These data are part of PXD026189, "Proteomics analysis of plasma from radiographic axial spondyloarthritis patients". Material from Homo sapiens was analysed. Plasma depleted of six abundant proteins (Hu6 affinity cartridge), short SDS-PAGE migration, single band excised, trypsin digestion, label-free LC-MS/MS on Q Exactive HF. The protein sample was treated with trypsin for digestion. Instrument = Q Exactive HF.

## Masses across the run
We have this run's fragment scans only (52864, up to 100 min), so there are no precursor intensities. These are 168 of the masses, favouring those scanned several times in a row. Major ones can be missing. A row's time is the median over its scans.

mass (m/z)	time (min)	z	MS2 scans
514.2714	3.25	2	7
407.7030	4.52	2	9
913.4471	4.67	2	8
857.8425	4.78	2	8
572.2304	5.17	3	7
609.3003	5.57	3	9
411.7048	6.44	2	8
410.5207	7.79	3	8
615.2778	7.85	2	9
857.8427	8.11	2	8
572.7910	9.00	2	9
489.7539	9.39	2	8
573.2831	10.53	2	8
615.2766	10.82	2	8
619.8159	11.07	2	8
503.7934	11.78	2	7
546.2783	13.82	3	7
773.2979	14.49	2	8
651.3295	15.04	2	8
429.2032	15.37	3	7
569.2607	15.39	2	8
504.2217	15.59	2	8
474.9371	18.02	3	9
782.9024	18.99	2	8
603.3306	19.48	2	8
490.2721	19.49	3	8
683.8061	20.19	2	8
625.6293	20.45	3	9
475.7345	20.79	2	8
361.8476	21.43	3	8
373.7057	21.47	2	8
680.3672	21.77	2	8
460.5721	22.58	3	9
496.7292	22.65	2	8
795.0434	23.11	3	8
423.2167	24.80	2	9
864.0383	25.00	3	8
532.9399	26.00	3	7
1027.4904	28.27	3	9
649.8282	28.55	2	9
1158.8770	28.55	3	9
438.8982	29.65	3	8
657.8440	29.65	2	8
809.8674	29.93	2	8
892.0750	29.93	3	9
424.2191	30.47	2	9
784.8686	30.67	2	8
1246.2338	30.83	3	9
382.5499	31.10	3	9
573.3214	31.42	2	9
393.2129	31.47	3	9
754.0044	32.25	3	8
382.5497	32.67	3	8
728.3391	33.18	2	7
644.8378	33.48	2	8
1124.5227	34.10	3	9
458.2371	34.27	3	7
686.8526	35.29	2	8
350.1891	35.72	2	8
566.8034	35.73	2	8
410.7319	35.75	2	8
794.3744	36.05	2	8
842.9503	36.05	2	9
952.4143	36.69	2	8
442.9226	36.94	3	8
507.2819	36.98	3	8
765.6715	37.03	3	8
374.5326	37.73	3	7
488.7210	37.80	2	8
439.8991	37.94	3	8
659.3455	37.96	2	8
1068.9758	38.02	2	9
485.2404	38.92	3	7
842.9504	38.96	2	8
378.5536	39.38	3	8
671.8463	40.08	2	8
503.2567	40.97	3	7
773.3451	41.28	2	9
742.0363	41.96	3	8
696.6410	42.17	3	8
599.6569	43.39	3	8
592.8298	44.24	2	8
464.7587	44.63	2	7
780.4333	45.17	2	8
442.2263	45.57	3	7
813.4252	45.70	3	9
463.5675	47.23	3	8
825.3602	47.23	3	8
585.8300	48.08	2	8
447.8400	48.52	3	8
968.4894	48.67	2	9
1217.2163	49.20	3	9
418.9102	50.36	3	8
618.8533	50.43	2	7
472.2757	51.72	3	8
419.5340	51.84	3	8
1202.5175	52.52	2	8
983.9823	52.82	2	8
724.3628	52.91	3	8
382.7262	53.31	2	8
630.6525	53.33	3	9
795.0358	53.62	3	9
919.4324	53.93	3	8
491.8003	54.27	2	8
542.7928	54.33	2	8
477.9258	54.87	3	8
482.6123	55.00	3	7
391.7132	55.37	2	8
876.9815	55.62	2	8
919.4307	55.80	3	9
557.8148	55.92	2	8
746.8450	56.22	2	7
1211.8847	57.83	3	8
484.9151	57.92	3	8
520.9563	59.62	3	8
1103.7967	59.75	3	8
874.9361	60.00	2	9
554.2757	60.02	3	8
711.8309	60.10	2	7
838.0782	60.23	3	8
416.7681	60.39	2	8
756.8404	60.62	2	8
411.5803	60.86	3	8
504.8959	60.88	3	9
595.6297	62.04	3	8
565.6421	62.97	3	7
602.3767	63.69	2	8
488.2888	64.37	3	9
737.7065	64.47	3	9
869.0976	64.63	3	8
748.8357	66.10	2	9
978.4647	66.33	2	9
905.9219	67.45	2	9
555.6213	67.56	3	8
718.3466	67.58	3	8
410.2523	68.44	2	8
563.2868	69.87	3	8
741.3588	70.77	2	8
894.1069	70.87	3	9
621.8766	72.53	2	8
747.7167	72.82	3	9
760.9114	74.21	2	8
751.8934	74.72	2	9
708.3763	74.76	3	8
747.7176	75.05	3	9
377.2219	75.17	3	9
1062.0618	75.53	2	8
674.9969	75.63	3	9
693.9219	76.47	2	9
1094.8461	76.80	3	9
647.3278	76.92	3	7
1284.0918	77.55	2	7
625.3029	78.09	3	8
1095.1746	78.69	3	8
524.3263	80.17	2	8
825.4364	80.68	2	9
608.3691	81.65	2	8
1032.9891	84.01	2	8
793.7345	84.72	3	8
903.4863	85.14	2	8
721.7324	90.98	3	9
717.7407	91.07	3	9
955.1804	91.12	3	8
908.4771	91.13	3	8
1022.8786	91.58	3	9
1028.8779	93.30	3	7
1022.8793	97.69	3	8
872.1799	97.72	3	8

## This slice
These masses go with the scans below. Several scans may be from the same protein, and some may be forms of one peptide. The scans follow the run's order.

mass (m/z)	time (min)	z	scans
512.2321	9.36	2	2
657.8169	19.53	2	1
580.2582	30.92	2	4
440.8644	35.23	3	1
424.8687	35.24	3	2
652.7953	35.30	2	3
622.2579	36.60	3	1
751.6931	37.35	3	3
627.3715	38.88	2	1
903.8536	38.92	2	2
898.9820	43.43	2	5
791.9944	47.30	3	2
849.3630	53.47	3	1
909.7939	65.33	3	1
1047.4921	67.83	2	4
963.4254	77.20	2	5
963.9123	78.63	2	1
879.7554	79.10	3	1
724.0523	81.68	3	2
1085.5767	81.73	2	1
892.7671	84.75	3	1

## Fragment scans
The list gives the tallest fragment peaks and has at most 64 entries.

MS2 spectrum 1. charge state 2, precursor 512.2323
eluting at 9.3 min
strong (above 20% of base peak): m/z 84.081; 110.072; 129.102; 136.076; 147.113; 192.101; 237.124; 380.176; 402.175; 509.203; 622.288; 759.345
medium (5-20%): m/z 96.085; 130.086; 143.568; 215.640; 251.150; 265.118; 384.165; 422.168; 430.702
Ions assigned: 84.081 is immonium K-NH3 | 110.072 is immonium H | 129.102 is y1-H2O | 130.086 is y1-NH3 | 136.076 is immonium Y | 147.113 is y1 | 237.124 is a2 | 251.150 is internal-HL | 265.118 is b2 | 380.176 is y6^2 | 384.165 is b3-H2O | 402.175 is b3 | 422.168 is y3 | 430.702 is y7^2 | 509.203 is y4 | 622.288 is y5 | 759.345 is y6
Top hit: YTHLSC(cam)DK - 0.99
Protein: Complement factor I (CFI, P05156)

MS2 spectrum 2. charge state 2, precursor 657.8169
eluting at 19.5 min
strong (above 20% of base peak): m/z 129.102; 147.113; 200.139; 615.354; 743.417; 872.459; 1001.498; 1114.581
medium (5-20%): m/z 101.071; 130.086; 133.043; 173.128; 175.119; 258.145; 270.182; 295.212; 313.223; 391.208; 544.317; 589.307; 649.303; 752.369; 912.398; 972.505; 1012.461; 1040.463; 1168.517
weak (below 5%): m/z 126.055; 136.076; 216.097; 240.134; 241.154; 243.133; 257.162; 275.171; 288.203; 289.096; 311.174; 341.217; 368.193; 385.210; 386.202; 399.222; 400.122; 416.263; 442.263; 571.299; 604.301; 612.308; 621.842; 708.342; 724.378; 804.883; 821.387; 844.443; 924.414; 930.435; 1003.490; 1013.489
Ions assigned: 101.071 is immonium Q | 129.102 is y1-H2O | 130.086 is y1-NH3 | 133.043 is immonium C(cam) | 136.076 is immonium Y | 147.113 is y1 | 257.162 is y2-H2O | 258.145 is y2-NH3 | 275.171 is y2 | 386.202 is y3-NH3 | 391.208 is b3 | 571.299 is b5-H2O | 589.307 is b5 | 649.303 is prec-NH3^2 | 724.378 is a6 | 752.369 is b6 | 912.398 is b7 | 924.414 is y7 | 1012.461 is a8 | 1040.463 is b8 | 1168.517 is b9
Top hit: RSFPTYC(cam)QQK - 0.99
Protein: Complement factor I (CFI, P05156)

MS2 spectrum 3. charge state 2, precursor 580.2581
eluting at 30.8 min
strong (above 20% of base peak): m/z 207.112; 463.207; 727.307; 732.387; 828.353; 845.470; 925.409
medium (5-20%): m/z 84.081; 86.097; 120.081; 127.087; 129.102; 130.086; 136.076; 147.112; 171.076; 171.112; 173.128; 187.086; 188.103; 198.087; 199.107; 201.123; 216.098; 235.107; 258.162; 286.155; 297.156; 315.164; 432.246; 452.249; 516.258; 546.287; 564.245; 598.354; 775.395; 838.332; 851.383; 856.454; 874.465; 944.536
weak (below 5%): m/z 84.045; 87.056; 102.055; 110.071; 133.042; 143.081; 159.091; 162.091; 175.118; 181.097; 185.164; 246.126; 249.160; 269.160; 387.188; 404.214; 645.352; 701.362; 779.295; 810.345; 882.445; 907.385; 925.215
Ions assigned: 84.045 is immonium Q-NH3 | 84.081 is immonium K-NH3 | 120.081 is immonium F | 129.102 is y1-H2O | 130.086 is y1-NH3 | 133.042 is immonium C(cam) | 136.076 is immonium Y | 147.112 is y1 | 171.112 is internal-PT-CO | 181.097 is internal-PT-H2O | 199.107 is internal-PT | 207.112 is a2 | 235.107 is b2 | 387.188 is y3-NH3 | 404.214 is y3 | 463.207 is y7^2 | 564.245 is y4 | 727.307 is y5 | 810.345 is y6-H2O | 828.353 is y6 | 925.409 is y7
Top hit: SFPTYC(cam)QQ(deam)K - 0.85; else SFPTYC(cam)Q(deam)QK - 0.15
These differ only in where the modification sits.
Protein: Complement factor I (CFI, P05156)

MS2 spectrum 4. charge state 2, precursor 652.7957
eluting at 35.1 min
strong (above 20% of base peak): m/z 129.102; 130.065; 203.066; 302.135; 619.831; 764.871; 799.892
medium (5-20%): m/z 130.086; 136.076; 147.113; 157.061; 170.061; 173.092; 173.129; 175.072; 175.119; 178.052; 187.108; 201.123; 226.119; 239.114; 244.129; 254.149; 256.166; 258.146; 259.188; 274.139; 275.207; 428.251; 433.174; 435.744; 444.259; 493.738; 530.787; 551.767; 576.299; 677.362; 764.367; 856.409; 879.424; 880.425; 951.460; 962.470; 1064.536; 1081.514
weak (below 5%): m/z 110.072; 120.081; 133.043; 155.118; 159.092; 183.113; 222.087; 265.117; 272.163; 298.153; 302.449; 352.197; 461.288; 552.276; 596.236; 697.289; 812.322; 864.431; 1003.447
Ions assigned: 129.102 is y1-H2O | 130.086 is y1-NH3 | 136.076 is immonium Y | 147.113 is y1 | 159.092 is immonium W | 175.072 is a2 | 203.066 is b2 | 274.139 is a3 | 275.207 is y2 | 302.135 is b3 | 444.259 is y3-NH3 | 461.288 is y3 | 551.767 is y8^2 | 677.362 is y5 | 1003.447 is y7
Top hit: SDVM(diox)YTDWKK - 0.75; else none of these - 0.25
Protein: Alpha-1-acid glycoprotein 2 (ORM2, P19652), if the peptide is right

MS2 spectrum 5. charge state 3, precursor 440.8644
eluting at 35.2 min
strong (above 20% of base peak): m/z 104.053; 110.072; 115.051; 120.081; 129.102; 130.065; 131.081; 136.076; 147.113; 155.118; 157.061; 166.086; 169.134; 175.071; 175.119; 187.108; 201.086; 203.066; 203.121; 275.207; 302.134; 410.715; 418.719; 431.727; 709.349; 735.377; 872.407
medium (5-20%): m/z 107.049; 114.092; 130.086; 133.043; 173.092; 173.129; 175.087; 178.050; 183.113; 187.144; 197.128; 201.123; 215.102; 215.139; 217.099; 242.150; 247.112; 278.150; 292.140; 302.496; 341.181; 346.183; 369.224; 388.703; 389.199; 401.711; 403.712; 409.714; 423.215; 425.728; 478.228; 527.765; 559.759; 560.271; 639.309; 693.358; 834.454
Ions assigned: 104.053 is immonium M | 129.102 is y1-H2O | 130.086 is y1-NH3 | 136.076 is immonium Y | 147.113 is y1 | 175.071 is a2 | 203.066 is b2 | 275.207 is y2 | 302.134 is b3 | 527.765 is y8-CH4SO^2 | 559.759 is y8^2 | 709.349 is y5 | 872.407 is y6
Top hit: SDVM(ox)YTDW(diox)KK - 0.85; else none of these - 0.15
Protein: Alpha-1-acid glycoprotein 2 (ORM2, P19652)

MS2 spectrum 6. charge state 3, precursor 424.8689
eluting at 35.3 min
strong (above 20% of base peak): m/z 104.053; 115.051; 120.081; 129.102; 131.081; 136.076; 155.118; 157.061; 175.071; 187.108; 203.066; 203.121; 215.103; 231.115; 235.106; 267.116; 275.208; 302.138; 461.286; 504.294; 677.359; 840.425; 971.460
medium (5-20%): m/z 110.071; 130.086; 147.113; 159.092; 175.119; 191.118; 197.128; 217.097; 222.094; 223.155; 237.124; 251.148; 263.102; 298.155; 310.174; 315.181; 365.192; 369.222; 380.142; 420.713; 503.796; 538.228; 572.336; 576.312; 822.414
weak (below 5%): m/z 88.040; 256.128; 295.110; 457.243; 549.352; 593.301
Against scan 5, this peptide measures about 47.99 Da lighter. Shared peaks include scan 5's b2, b3, y1 and y2.
Ions assigned: 88.040 is immonium D | 104.053 is immonium M | 129.102 is y1-H2O | 130.086 is y1-NH3 | 136.076 is immonium Y | 147.113 is y1 | 159.092 is immonium W | 175.071 is a2 | 187.108 is internal-DV-CO | 203.066 is b2 | 203.121 is internal-VM-CO | 215.103 is internal-DV | 231.115 is internal-VM | 267.116 is internal-MY-CO | 275.208 is y2 | 295.110 is internal-MY | 302.138 is b3 | 315.181 is internal-WK | 380.142 is internal-YTD | 420.713 is y6^2 | 461.286 is y3 | 576.312 is y4 | 677.359 is y5 | 822.414 is y6-H2O | 840.425 is y6 | 971.460 is y7
Top hit: SDVMYTDWKK - 0.99
Protein: Alpha-1-acid glycoprotein 2 (ORM2, P19652)

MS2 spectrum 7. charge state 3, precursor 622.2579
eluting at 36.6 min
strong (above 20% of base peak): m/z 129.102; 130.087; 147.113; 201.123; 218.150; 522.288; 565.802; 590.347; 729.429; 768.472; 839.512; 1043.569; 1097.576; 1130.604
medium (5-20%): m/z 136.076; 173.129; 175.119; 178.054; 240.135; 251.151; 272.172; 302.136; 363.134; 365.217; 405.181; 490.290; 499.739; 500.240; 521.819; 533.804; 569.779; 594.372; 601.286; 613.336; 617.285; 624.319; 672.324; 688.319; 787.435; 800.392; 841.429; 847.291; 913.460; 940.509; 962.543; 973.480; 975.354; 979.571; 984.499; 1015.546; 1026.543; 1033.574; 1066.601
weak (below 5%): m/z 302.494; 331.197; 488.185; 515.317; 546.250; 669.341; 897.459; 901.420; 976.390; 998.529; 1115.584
Ions assigned: 175.119 is y1 | 488.185 is b8^2 | 546.250 is y4 | 617.285 is y5 | 624.319 is y6-CH4SO | 688.319 is y6 | 847.291 is b7 | 975.354 is b8
Top hit: DC(cam)ASHFEQMAAASM(ox)HR - 0.65; else DC(cam)ASHFEQM(ox)AAASMHR - 0.20
These differ only in where the modification sits.
Protein: Sulfhydryl oxidase 1 (QSOX1, O00391)

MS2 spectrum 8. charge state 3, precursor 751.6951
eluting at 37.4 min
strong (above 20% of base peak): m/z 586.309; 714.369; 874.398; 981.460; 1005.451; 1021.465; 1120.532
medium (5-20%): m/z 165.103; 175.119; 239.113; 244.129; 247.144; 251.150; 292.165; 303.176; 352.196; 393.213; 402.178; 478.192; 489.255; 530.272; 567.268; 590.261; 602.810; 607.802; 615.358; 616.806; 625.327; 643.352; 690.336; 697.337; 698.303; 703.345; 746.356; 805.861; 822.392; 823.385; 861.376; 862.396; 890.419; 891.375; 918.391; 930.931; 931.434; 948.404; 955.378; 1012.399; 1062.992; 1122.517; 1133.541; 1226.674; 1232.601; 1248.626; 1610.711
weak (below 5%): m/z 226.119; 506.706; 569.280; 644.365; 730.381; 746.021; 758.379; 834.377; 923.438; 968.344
Ions assigned: 175.119 is y1 | 226.119 is internal-QP | 239.113 is internal-TH | 244.129 is internal-DK | 247.144 is internal-VF | 251.150 is internal-HL | 292.165 is b2 | 303.176 is y2 | 352.196 is internal-THL | 393.213 is b3 | 402.178 is internal-YTH | 489.255 is y3 | 530.272 is b4 | 567.268 is b9^2 | 569.280 is y4-NH3 | 586.309 is y4 | 607.802 is b10-H2O^2 | 615.358 is a5 | 616.806 is b10^2 | 643.352 is b5 | 690.336 is b11^2 | 697.337 is y5-NH3 | 714.369 is y5 | 730.381 is b6 | 746.021 is prec-NH3^3 | 746.356 is prec-NH3^3 isotope | 805.861 is y12^2 | 834.377 is b13^2 | 862.396 is y13^2 | 874.398 is y6 | 890.419 is b7 | 930.931 is y14^2 | 931.434 is y14^2 isotope | 981.460 is y15^2 | 1005.451 is b8 | 1021.465 is y7 | 1062.992 is y16^2 | 1120.532 is y8 | 1133.541 is b9 | 1232.601 is b10 | 1248.626 is y9 | 1610.711 is y12
Top hit: KYTHLSC(cam)DKVFC(cam)QPWQR - 0.99
Protein: Complement factor I (CFI, P05156)
Looks chimeric with: KEDSC(cam)QLGYSAGPC(cam)M(ox)GMTSR, 3+, precursor 750.98. Ions: 861.376 is b7 | 918.391 is b8 | 955.378 is y8 | 1012.399 is y9

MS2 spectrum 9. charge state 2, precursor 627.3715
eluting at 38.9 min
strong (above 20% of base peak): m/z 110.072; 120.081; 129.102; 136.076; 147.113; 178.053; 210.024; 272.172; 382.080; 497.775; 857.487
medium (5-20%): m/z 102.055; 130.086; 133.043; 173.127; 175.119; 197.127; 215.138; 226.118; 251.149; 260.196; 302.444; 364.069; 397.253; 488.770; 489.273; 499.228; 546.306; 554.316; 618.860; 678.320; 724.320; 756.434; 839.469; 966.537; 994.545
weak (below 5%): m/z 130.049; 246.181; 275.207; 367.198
Ions assigned: 110.072 is immonium H | 120.081 is immonium F | 129.102 is y1-H2O | 130.086 is y1-NH3 | 147.113 is y1 | 197.127 is internal-LT-H2O | 215.138 is internal-LT | 251.149 is internal-HL | 260.196 is y2 | 397.253 is y3 | 488.770 is b8-H2O^2 | 489.273 is b8-H2O^2 isotope | 497.775 is b8^2 | 546.306 is b4 | 554.316 is b9^2 | 618.860 is prec-NH3^2 | 756.434 is b6 | 839.469 is b7-H2O | 857.487 is b7 | 966.537 is y8-H2O | 994.545 is b8
Top hit: RLFQ(deam)PLTHLK - 0.95
Protein: Carboxypeptidase N subunit 2 (CPN2, P22792)

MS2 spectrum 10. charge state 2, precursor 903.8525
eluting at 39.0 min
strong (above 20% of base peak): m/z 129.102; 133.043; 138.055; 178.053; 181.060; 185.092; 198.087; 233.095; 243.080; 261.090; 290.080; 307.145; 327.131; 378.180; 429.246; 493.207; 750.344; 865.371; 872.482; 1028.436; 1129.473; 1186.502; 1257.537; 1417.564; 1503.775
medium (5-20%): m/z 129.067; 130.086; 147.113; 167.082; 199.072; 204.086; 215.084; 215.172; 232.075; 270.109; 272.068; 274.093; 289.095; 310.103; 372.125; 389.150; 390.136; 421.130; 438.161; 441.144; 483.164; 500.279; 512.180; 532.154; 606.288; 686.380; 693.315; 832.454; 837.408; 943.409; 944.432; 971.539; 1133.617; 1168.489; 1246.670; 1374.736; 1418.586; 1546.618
Ions assigned: 129.067 is internal-AG | 129.102 is y1-H2O | 130.086 is y1-NH3 | 133.043 is immonium C(cam) | 147.113 is y1 | 232.075 is internal-C(cam)A | 233.095 is a2 | 243.080 is b2-H2O | 261.090 is b2 | 272.068 is internal-EC(cam)-H2O | 289.095 is internal-C(cam)AG | 290.080 is internal-EC(cam) | 307.145 is y2 | 372.125 is b3-H2O | 378.180 is y3 | 390.136 is b3 | 493.207 is y4 | 532.154 is b4-H2O | 606.288 is y5 | 693.315 is y6 | 750.344 is y7 | 865.371 is y8 | 1028.436 is y9 | 1129.473 is y10 | 1168.489 is y11-H2O | 1186.502 is y11 | 1257.537 is y12 | 1417.564 is y13 | 1546.618 is y14
Top hit: EMEC(cam)AGTYDGSIDAC(cam)K - 0.99
Protein: Complement factor I (CFI, P05156)

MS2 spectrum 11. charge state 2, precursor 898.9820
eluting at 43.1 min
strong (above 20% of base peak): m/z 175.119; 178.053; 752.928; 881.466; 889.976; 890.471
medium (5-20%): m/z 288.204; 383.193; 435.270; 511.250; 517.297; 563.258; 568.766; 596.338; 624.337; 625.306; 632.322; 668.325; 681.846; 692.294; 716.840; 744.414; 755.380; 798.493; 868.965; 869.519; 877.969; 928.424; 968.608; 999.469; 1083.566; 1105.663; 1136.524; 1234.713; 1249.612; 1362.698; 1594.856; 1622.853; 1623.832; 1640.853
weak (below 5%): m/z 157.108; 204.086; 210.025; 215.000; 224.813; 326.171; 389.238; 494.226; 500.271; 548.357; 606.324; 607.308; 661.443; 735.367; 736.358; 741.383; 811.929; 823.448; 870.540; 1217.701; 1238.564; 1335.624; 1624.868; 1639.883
Ions assigned: 157.108 is y1-H2O | 175.119 is y1 | 288.204 is y2 | 435.270 is y3 | 548.357 is y4 | 563.258 is b5 | 568.766 is b10^2 | 625.306 is b11^2 | 661.443 is y5 | 681.846 is b12^2 | 692.294 is b6 | 744.414 is y13-NH3^2 | 752.928 is y13^2 | 755.380 is b13^2 | 798.493 is y6 | 811.929 is b14^2 | 869.519 is y7 | 889.976 is prec-H2O^2 | 890.471 is prec-NH3^2 | 928.424 is b8 | 968.608 is y8 | 999.469 is b9 | 1105.663 is y9 | 1136.524 is b10 | 1217.701 is y10-NH3 | 1234.713 is y10 | 1249.612 is b11 | 1362.698 is b12 | 1594.856 is a14 | 1622.853 is b14
Top hit: YEGGREHVAHLLFLR - 0.99
Protein: Alpha-1-acid glycoprotein 2 (ORM2, P19652)

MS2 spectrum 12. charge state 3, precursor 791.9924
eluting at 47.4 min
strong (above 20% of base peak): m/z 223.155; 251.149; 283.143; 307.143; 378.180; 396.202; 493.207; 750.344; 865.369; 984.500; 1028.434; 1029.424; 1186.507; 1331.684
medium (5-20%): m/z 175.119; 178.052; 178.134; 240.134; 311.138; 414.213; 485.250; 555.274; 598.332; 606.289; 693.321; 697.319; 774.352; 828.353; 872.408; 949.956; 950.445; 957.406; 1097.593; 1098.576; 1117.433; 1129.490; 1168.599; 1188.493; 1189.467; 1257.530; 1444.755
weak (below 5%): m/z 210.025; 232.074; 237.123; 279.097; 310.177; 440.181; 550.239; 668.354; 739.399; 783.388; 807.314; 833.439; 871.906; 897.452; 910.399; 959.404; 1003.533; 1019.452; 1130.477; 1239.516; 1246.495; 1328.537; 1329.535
Relative to scan 10, this peptide measures about 567.26 Da heavier. Shared peaks include scan 10's y5, y6, y7, y8, y9, y10, y11 and y12. Shifted by that mass: scan 10's b2 to 828.353 (b6 here), b3 to 957.406 (b7 here).
Ions assigned: 232.074 is internal-C(cam)A | 279.097 is internal-YD | 283.143 is a2 | 307.143 is y2 | 311.138 is b2 | 378.180 is y3 | 440.181 is b3 | 493.207 is y4 | 606.289 is y5 | 693.321 is y6 | 697.319 is b5 | 750.344 is y7 | 828.353 is b6 | 865.369 is y8 | 957.406 is b7 | 1028.434 is y9 | 1117.433 is b8 | 1129.490 is y10 | 1186.507 is y11 | 1239.516 is y12-H2O | 1257.530 is y12 | 1328.537 is b11-H2O | 1329.535 is b11-H2O isotope
Top hit: FYEKEMEC(cam)AGTYDGSIDAC(cam)K - 0.99
Protein: Complement factor I (CFI, P05156)

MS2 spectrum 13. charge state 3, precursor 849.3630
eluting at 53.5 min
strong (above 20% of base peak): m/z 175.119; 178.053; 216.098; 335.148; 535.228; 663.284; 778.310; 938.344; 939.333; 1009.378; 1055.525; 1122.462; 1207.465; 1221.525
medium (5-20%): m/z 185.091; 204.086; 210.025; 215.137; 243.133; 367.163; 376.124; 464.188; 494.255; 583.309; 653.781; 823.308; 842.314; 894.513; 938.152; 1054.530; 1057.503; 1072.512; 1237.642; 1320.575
Ions assigned: 175.119 is y1 | 216.098 is b2 | 335.148 is y2 | 376.124 is b3 | 464.188 is y3 | 535.228 is y4 | 583.309 is internal-PEGTVV | 663.284 is y5 | 778.310 is y6 | 823.308 is b7-H2O | 938.344 is y7 | 1009.378 is y8 | 1122.462 is y9 | 1207.465 is b11-H2O | 1221.525 is y10
Top hit: SQC(cam)TYSNPEGTVVLAC(cam)DQAQ(deam)C(cam)R at M+1 - 0.90
Protein: Carboxypeptidase N subunit 2 (CPN2, P22792)

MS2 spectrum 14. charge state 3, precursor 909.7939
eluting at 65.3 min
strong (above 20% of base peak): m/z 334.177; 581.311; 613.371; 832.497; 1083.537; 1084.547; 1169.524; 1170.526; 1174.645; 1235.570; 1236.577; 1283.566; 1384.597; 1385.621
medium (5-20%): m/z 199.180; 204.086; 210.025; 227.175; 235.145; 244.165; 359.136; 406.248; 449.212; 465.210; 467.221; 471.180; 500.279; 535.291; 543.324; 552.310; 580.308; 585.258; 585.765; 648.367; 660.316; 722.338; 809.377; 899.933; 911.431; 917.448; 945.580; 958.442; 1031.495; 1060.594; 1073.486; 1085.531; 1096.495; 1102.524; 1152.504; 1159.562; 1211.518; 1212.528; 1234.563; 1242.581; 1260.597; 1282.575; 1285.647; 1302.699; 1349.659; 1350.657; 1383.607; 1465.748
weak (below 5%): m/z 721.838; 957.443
Ions assigned: 199.180 is a2 | 227.175 is b2 | 406.248 is y3 | 535.291 is y4 | 648.367 is y5 | 832.497 is y7 | 917.448 is b7 | 945.580 is y8 | 1031.495 is b8 | 1060.594 is y9 | 1102.524 is b9 | 1159.562 is b10 | 1174.645 is y10 | 1242.581 is b11-H2O | 1260.597 is b11 | 1302.699 is y11 | 1465.748 is y12
Top hit: IIFHENYNAGTYQNDIALIEMKK at M+2 - 0.99
Protein: Complement factor I (CFI, P05156)

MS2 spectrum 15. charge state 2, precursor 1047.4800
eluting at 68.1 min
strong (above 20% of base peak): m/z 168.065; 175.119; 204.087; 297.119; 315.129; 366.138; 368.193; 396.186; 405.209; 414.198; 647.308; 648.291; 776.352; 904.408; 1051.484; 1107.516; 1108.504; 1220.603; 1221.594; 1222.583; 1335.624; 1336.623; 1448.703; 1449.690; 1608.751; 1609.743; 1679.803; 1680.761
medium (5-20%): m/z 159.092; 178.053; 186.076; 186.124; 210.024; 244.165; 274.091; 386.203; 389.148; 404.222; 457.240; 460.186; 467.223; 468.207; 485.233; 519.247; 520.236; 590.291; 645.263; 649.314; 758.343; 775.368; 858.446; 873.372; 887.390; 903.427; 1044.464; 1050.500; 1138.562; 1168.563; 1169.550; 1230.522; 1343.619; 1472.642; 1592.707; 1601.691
Ions assigned: 175.119 is y1 | 297.119 is b3-H2O | 315.129 is b3 | 386.203 is a4 | 389.148 is internal-C(cam)LD | 396.186 is b4-H2O | 404.222 is y3 | 414.198 is b4 | 457.240 is a5 | 460.186 is internal-AC(cam)LD | 467.223 is b5-H2O | 468.207 is b5-NH3 | 485.233 is b5 | 519.247 is y4 | 590.291 is y5 | 645.263 is b6 | 647.308 is y6 | 758.343 is b7 | 776.352 is y7 | 873.372 is b8 | 887.390 is y8-NH3 | 904.408 is y8 | 1051.484 is y9 | 1108.504 is y10 | 1221.594 is y11 | 1336.623 is y12 | 1449.690 is y13 | 1592.707 is y14-NH3 | 1609.743 is y14 | 1680.761 is y15
Top hit: EANVAC(cam)LDLGFQQ(deam)GADTQR - 0.55; else EANVAC(cam)LDLGFQQGADTQ(deam)R - 0.30; else EANVAC(cam)LDLGFQ(deam)QGADTQR - 0.10
These differ only in where the modification sits.
Protein: Complement factor I (CFI, P05156)

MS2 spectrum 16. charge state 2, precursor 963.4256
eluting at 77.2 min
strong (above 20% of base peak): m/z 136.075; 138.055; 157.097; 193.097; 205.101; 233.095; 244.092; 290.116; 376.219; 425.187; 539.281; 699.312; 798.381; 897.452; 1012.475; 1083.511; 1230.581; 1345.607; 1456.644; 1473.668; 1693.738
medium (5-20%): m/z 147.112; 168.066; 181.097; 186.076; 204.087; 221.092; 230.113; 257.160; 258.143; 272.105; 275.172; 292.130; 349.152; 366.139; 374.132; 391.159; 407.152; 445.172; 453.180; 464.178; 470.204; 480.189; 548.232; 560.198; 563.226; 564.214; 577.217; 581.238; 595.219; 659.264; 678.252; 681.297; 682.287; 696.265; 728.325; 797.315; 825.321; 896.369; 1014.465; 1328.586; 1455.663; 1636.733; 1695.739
Ions assigned: 136.075 is immonium Y | 147.112 is y1 | 193.097 is internal-GY-CO | 205.101 is a2 | 221.092 is internal-GY | 230.113 is internal-TQ | 233.095 is b2 | 244.092 is internal-QD | 257.160 is y2-H2O | 258.143 is y2-NH3 | 272.105 is b3-H2O | 275.172 is y2 | 290.116 is b3 | 292.130 is internal-YQ | 349.152 is internal-GYQ | 376.219 is y3 | 391.159 is internal-QDF | 407.152 is internal-YQD | 425.187 is a4 | 453.180 is b4 | 464.178 is internal-GYQD | 480.189 is internal-MGYQ | 539.281 is y4 | 563.226 is b5-H2O | 564.214 is b5-NH3 | 581.238 is b5 | 678.252 is b6-H2O | 681.297 is y5-H2O | 682.287 is y5-NH3 | 696.265 is b6 | 699.312 is y5 | 728.325 is y12-H2O^2 | 798.381 is y6 | 825.321 is b7-H2O | 897.452 is y7 | 1012.475 is y8 | 1083.511 is y9 | 1230.581 is y10 | 1328.586 is y11-NH3 | 1345.607 is y11 | 1455.663 is y12-H2O | 1456.644 is y12-NH3 | 1473.668 is y12 | 1636.733 is y13 | 1693.738 is y14
Top hit: TMGYQDFADVVC(cam)YTQK - 0.99
Protein: Complement factor I (CFI, P05156)

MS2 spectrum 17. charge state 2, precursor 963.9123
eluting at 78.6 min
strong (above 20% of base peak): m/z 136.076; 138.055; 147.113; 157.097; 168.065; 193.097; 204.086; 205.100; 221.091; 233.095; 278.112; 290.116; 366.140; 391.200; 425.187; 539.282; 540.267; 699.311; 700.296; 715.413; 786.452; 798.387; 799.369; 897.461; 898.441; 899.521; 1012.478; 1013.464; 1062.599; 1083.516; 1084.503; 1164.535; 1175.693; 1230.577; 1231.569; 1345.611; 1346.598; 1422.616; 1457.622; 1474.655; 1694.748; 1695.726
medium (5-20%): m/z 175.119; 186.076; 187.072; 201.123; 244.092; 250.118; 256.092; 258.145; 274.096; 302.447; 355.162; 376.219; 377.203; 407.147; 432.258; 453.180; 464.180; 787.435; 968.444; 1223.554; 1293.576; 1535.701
Against scan 16, this peptide measures about 0.97 Da heavier. The peaks in common include scan 16's b2, b3, b4 and y1. Moved by the same mass: scan 16's y4 to 540.267, y5 to 700.296, y6 to 799.369, y7 to 898.441, y8 to 1013.464.
Ions assigned: 136.076 is immonium Y | 147.113 is y1 | 187.072 is internal-AD | 193.097 is internal-GY-CO | 205.100 is a2 | 221.091 is internal-GY | 233.095 is b2 | 244.092 is internal-QD | 258.145 is y2-H2O | 290.116 is b3 | 377.203 is y3 | 425.187 is a4 | 453.180 is b4 | 464.180 is internal-GYQD | 540.267 is y4 | 700.296 is y5 | 799.369 is y6 | 898.441 is y7 | 1013.464 is y8 | 1084.503 is y9 | 1231.569 is y10 | 1346.598 is y11 | 1457.622 is y12-NH3 | 1474.655 is y12 | 1694.748 is y14
Top hit: TMGYQDFADVVC(cam)YTQ(deam)K - 0.90
Protein: Complement factor I (CFI, P05156)

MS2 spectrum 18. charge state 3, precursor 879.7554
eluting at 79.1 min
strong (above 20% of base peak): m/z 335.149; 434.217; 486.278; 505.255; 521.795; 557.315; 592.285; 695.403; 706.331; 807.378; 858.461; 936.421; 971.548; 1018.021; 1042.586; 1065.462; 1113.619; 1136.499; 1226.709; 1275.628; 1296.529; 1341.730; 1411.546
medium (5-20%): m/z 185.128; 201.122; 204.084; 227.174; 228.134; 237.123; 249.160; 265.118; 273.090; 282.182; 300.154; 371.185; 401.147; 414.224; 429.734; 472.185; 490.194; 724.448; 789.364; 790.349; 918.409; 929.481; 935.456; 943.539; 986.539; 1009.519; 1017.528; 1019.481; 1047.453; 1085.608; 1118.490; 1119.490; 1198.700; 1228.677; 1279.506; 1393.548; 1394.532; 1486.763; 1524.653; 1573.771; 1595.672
Ions assigned: 185.128 is internal-AL | 282.182 is internal-PAL | 300.154 is internal-ALD | 335.149 is y2 | 414.224 is b3 | 429.734 is b7^2 | 434.217 is y3 | 486.278 is b8^2 | 505.255 is y4 | 521.795 is b9^2 | 557.315 is b10^2 | 592.285 is y5 | 695.403 is b6 | 706.331 is y6 | 789.364 is y7-H2O | 790.349 is y7-NH3 | 807.378 is y7 | 858.461 is b7 | 918.409 is y8-H2O | 936.421 is y8 | 971.548 is b8 | 1019.481 is y18-H2O^2 | 1042.586 is b9 | 1047.453 is y9-H2O | 1065.462 is y9 | 1113.619 is b10 | 1118.490 is y10-H2O | 1119.490 is y10-H2O isotope | 1136.499 is y10 | 1226.709 is b11 | 1279.506 is y11-NH3 | 1296.529 is y11 | 1341.730 is b12 | 1393.548 is y12-H2O | 1394.532 is y12-NH3 | 1411.546 is y12 | 1524.653 is y13 | 1595.672 is y14
Top hit: AWRPALYLAALDC(cam)AEETNSAVC(cam)R - 0.99
Protein: Sulfhydryl oxidase 1 (QSOX1, O00391)

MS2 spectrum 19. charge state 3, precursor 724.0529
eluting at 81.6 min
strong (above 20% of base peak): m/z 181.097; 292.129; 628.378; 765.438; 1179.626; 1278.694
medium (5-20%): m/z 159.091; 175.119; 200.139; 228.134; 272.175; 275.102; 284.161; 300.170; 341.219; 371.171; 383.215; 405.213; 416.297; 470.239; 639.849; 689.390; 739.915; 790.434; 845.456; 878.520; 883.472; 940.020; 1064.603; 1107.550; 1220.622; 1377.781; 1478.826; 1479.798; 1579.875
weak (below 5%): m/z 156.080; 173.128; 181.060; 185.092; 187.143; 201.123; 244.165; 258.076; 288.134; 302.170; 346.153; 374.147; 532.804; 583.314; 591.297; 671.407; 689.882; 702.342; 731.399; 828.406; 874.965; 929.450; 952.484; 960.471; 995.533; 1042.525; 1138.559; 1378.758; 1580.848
Ions assigned: 159.091 is immonium W | 173.128 is internal-TV-CO | 175.119 is y1 | 200.139 is y3-NH3^2 | 201.123 is internal-TV | 272.175 is internal-IW-CO | 275.102 is b2-NH3 | 284.161 is internal-TTV-H2O | 288.134 is internal-WT | 292.129 is b2 | 300.170 is internal-IW | 302.170 is internal-TTV | 405.213 is b3 | 416.297 is y3 | 532.804 is y8^2 | 591.297 is b4 | 628.378 is y5 | 639.849 is y10^2 | 689.390 is y11^2 | 731.399 is y12-NH3^2 | 739.915 is y12^2 | 765.438 is y6 | 790.434 is y13^2 | 874.965 is y14-NH3^2 | 878.520 is y7 | 883.472 is y14^2 | 940.020 is y15^2 | 995.533 is y16-NH3^2 | 1064.603 is y8 | 1179.626 is y9 | 1278.694 is y10 | 1377.781 is y11 | 1478.826 is y12 | 1579.875 is y13
Top hit: YQIWTTVVDWIHPDLKR - 0.99
Protein: Complement factor I (CFI, P05156)

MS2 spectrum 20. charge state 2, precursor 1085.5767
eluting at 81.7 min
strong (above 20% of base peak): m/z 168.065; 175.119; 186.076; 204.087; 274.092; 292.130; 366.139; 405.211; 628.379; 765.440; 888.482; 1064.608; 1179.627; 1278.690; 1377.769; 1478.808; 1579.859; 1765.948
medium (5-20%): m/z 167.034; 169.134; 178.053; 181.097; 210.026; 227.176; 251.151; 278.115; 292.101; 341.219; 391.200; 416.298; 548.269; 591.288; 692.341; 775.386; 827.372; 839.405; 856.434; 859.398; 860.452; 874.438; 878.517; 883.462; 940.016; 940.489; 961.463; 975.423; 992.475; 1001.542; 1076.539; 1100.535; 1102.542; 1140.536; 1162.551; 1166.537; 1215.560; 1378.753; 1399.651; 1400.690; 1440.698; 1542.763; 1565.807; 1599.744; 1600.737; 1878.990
The same neutral mass as scan 19, at another charge and at about the same time. Recurring here: that scan's y8, y9, y10, y11, y12, y13, y14^2 and y15^2.
Ions assigned: 175.119 is y1 | 251.151 is internal-IH | 292.130 is b2 | 405.211 is b3 | 416.298 is y3 | 591.288 is b4 | 628.379 is y5 | 692.341 is b5 | 765.440 is y6 | 775.386 is b6-H2O | 874.438 is b7-H2O | 878.517 is y7 | 883.462 is y14^2 | 940.016 is y15^2 | 1064.608 is y8 | 1179.627 is y9 | 1278.690 is y10 | 1377.769 is y11 | 1478.808 is y12 | 1542.763 is b12 | 1579.859 is y13 | 1765.948 is y14 | 1878.990 is y15
Top hit: YQIWTTVVDWIHPDLKR - 0.99
Protein: Complement factor I (CFI, P05156)

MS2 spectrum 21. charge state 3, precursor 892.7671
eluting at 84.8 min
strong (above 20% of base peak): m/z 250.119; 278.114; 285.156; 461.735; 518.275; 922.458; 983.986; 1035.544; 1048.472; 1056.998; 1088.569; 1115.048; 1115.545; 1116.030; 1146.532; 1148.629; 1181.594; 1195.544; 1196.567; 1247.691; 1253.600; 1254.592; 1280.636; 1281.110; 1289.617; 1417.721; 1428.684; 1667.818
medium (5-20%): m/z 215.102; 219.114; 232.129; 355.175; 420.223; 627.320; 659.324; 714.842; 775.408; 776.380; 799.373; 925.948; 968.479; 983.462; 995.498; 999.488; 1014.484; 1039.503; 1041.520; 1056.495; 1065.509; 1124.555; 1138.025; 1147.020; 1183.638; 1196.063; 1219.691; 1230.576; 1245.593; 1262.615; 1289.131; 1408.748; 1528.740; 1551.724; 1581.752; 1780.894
Ions assigned: 215.102 is y2-NH3 | 232.129 is y2 | 285.156 is b3 | 968.479 is y8 | 983.986 is y16^2 | 1041.520 is y17^2 | 1115.048 is y18^2 | 1115.545 is y18^2 isotope | 1124.555 is y9 | 1181.594 is y10 | 1196.567 is y19^2 | 1253.600 is y20^2 | 1289.131 is y21^2 | 1417.721 is y12 | 1667.818 is y14 | 1780.894 is y15
Top hit: VANYFDWISYHVGRPFISQ(deam)YNV - 0.90
Protein: Complement factor I (CFI, P05156)

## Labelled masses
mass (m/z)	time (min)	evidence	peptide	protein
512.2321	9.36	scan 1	YTHLSC(cam)DK	CFI
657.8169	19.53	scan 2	RSFPTYC(cam)QQK	CFI
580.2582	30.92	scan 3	SFPTYC(cam)QQ(deam)K (site uncertain)	CFI
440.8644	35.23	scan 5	SDVM(ox)YTDW(diox)KK	ORM2
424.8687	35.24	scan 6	SDVMYTDWKK	ORM2
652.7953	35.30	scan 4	SDVM(diox)YTDWKK (uncertain)	ORM2, if the peptide is right
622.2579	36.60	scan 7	DC(cam)ASHFEQMAAASM(ox)HR (site uncertain)	QSOX1
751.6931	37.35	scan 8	KYTHLSC(cam)DKVFC(cam)QPWQR	CFI
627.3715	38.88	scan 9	RLFQ(deam)PLTHLK	CPN2
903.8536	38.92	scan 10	EMEC(cam)AGTYDGSIDAC(cam)K	CFI
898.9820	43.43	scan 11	YEGGREHVAHLLFLR	ORM2
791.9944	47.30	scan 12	FYEKEMEC(cam)AGTYDGSIDAC(cam)K	CFI
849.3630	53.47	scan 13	SQC(cam)TYSNPEGTVVLAC(cam)DQAQ(deam)C(cam)R at M+1	CPN2
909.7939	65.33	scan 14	IIFHENYNAGTYQNDIALIEMKK at M+2	CFI
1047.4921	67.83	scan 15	EANVAC(cam)LDLGFQQ(deam)GADTQR (site uncertain)	CFI
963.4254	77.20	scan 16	TMGYQDFADVVC(cam)YTQK	CFI
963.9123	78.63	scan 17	TMGYQDFADVVC(cam)YTQ(deam)K	CFI
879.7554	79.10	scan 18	AWRPALYLAALDC(cam)AEETNSAVC(cam)R	QSOX1
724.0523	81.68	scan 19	YQIWTTVVDWIHPDLKR	CFI
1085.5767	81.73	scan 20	YQIWTTVVDWIHPDLKR	CFI
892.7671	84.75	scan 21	VANYFDWISYHVGRPFISQ(deam)YNV	CFI

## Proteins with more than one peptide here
- Scans 1, 2, 3, 8, 10, 12, 14, 15, 16, 17, 19, 20 and 21: 11 peptides of Complement factor I (CFI, P05156). These scans cover residues 37-53, 80-89, 149-167, 203-218, 390-406, 415-437, 503-522 and 562-583 of its 583 residues.
- Scans 5, 6 and 11: 2 peptides of Alpha-1-acid glycoprotein 2 (ORM2, P19652). These scans cover residues 109-123 and 171-180 of its 201 residues. Scan 4 may belong here too.
- Scans 7 and 18: 2 peptides of Sulfhydryl oxidase 1 (QSOX1, O00391). These scans cover residues 89-111 and 451-466 of its 747 residues.
- Scans 9 and 13: 2 peptides of Carboxypeptidase N subunit 2 (CPN2, P22792). These scans cover residues 163-172 and 479-500 of its 545 residues.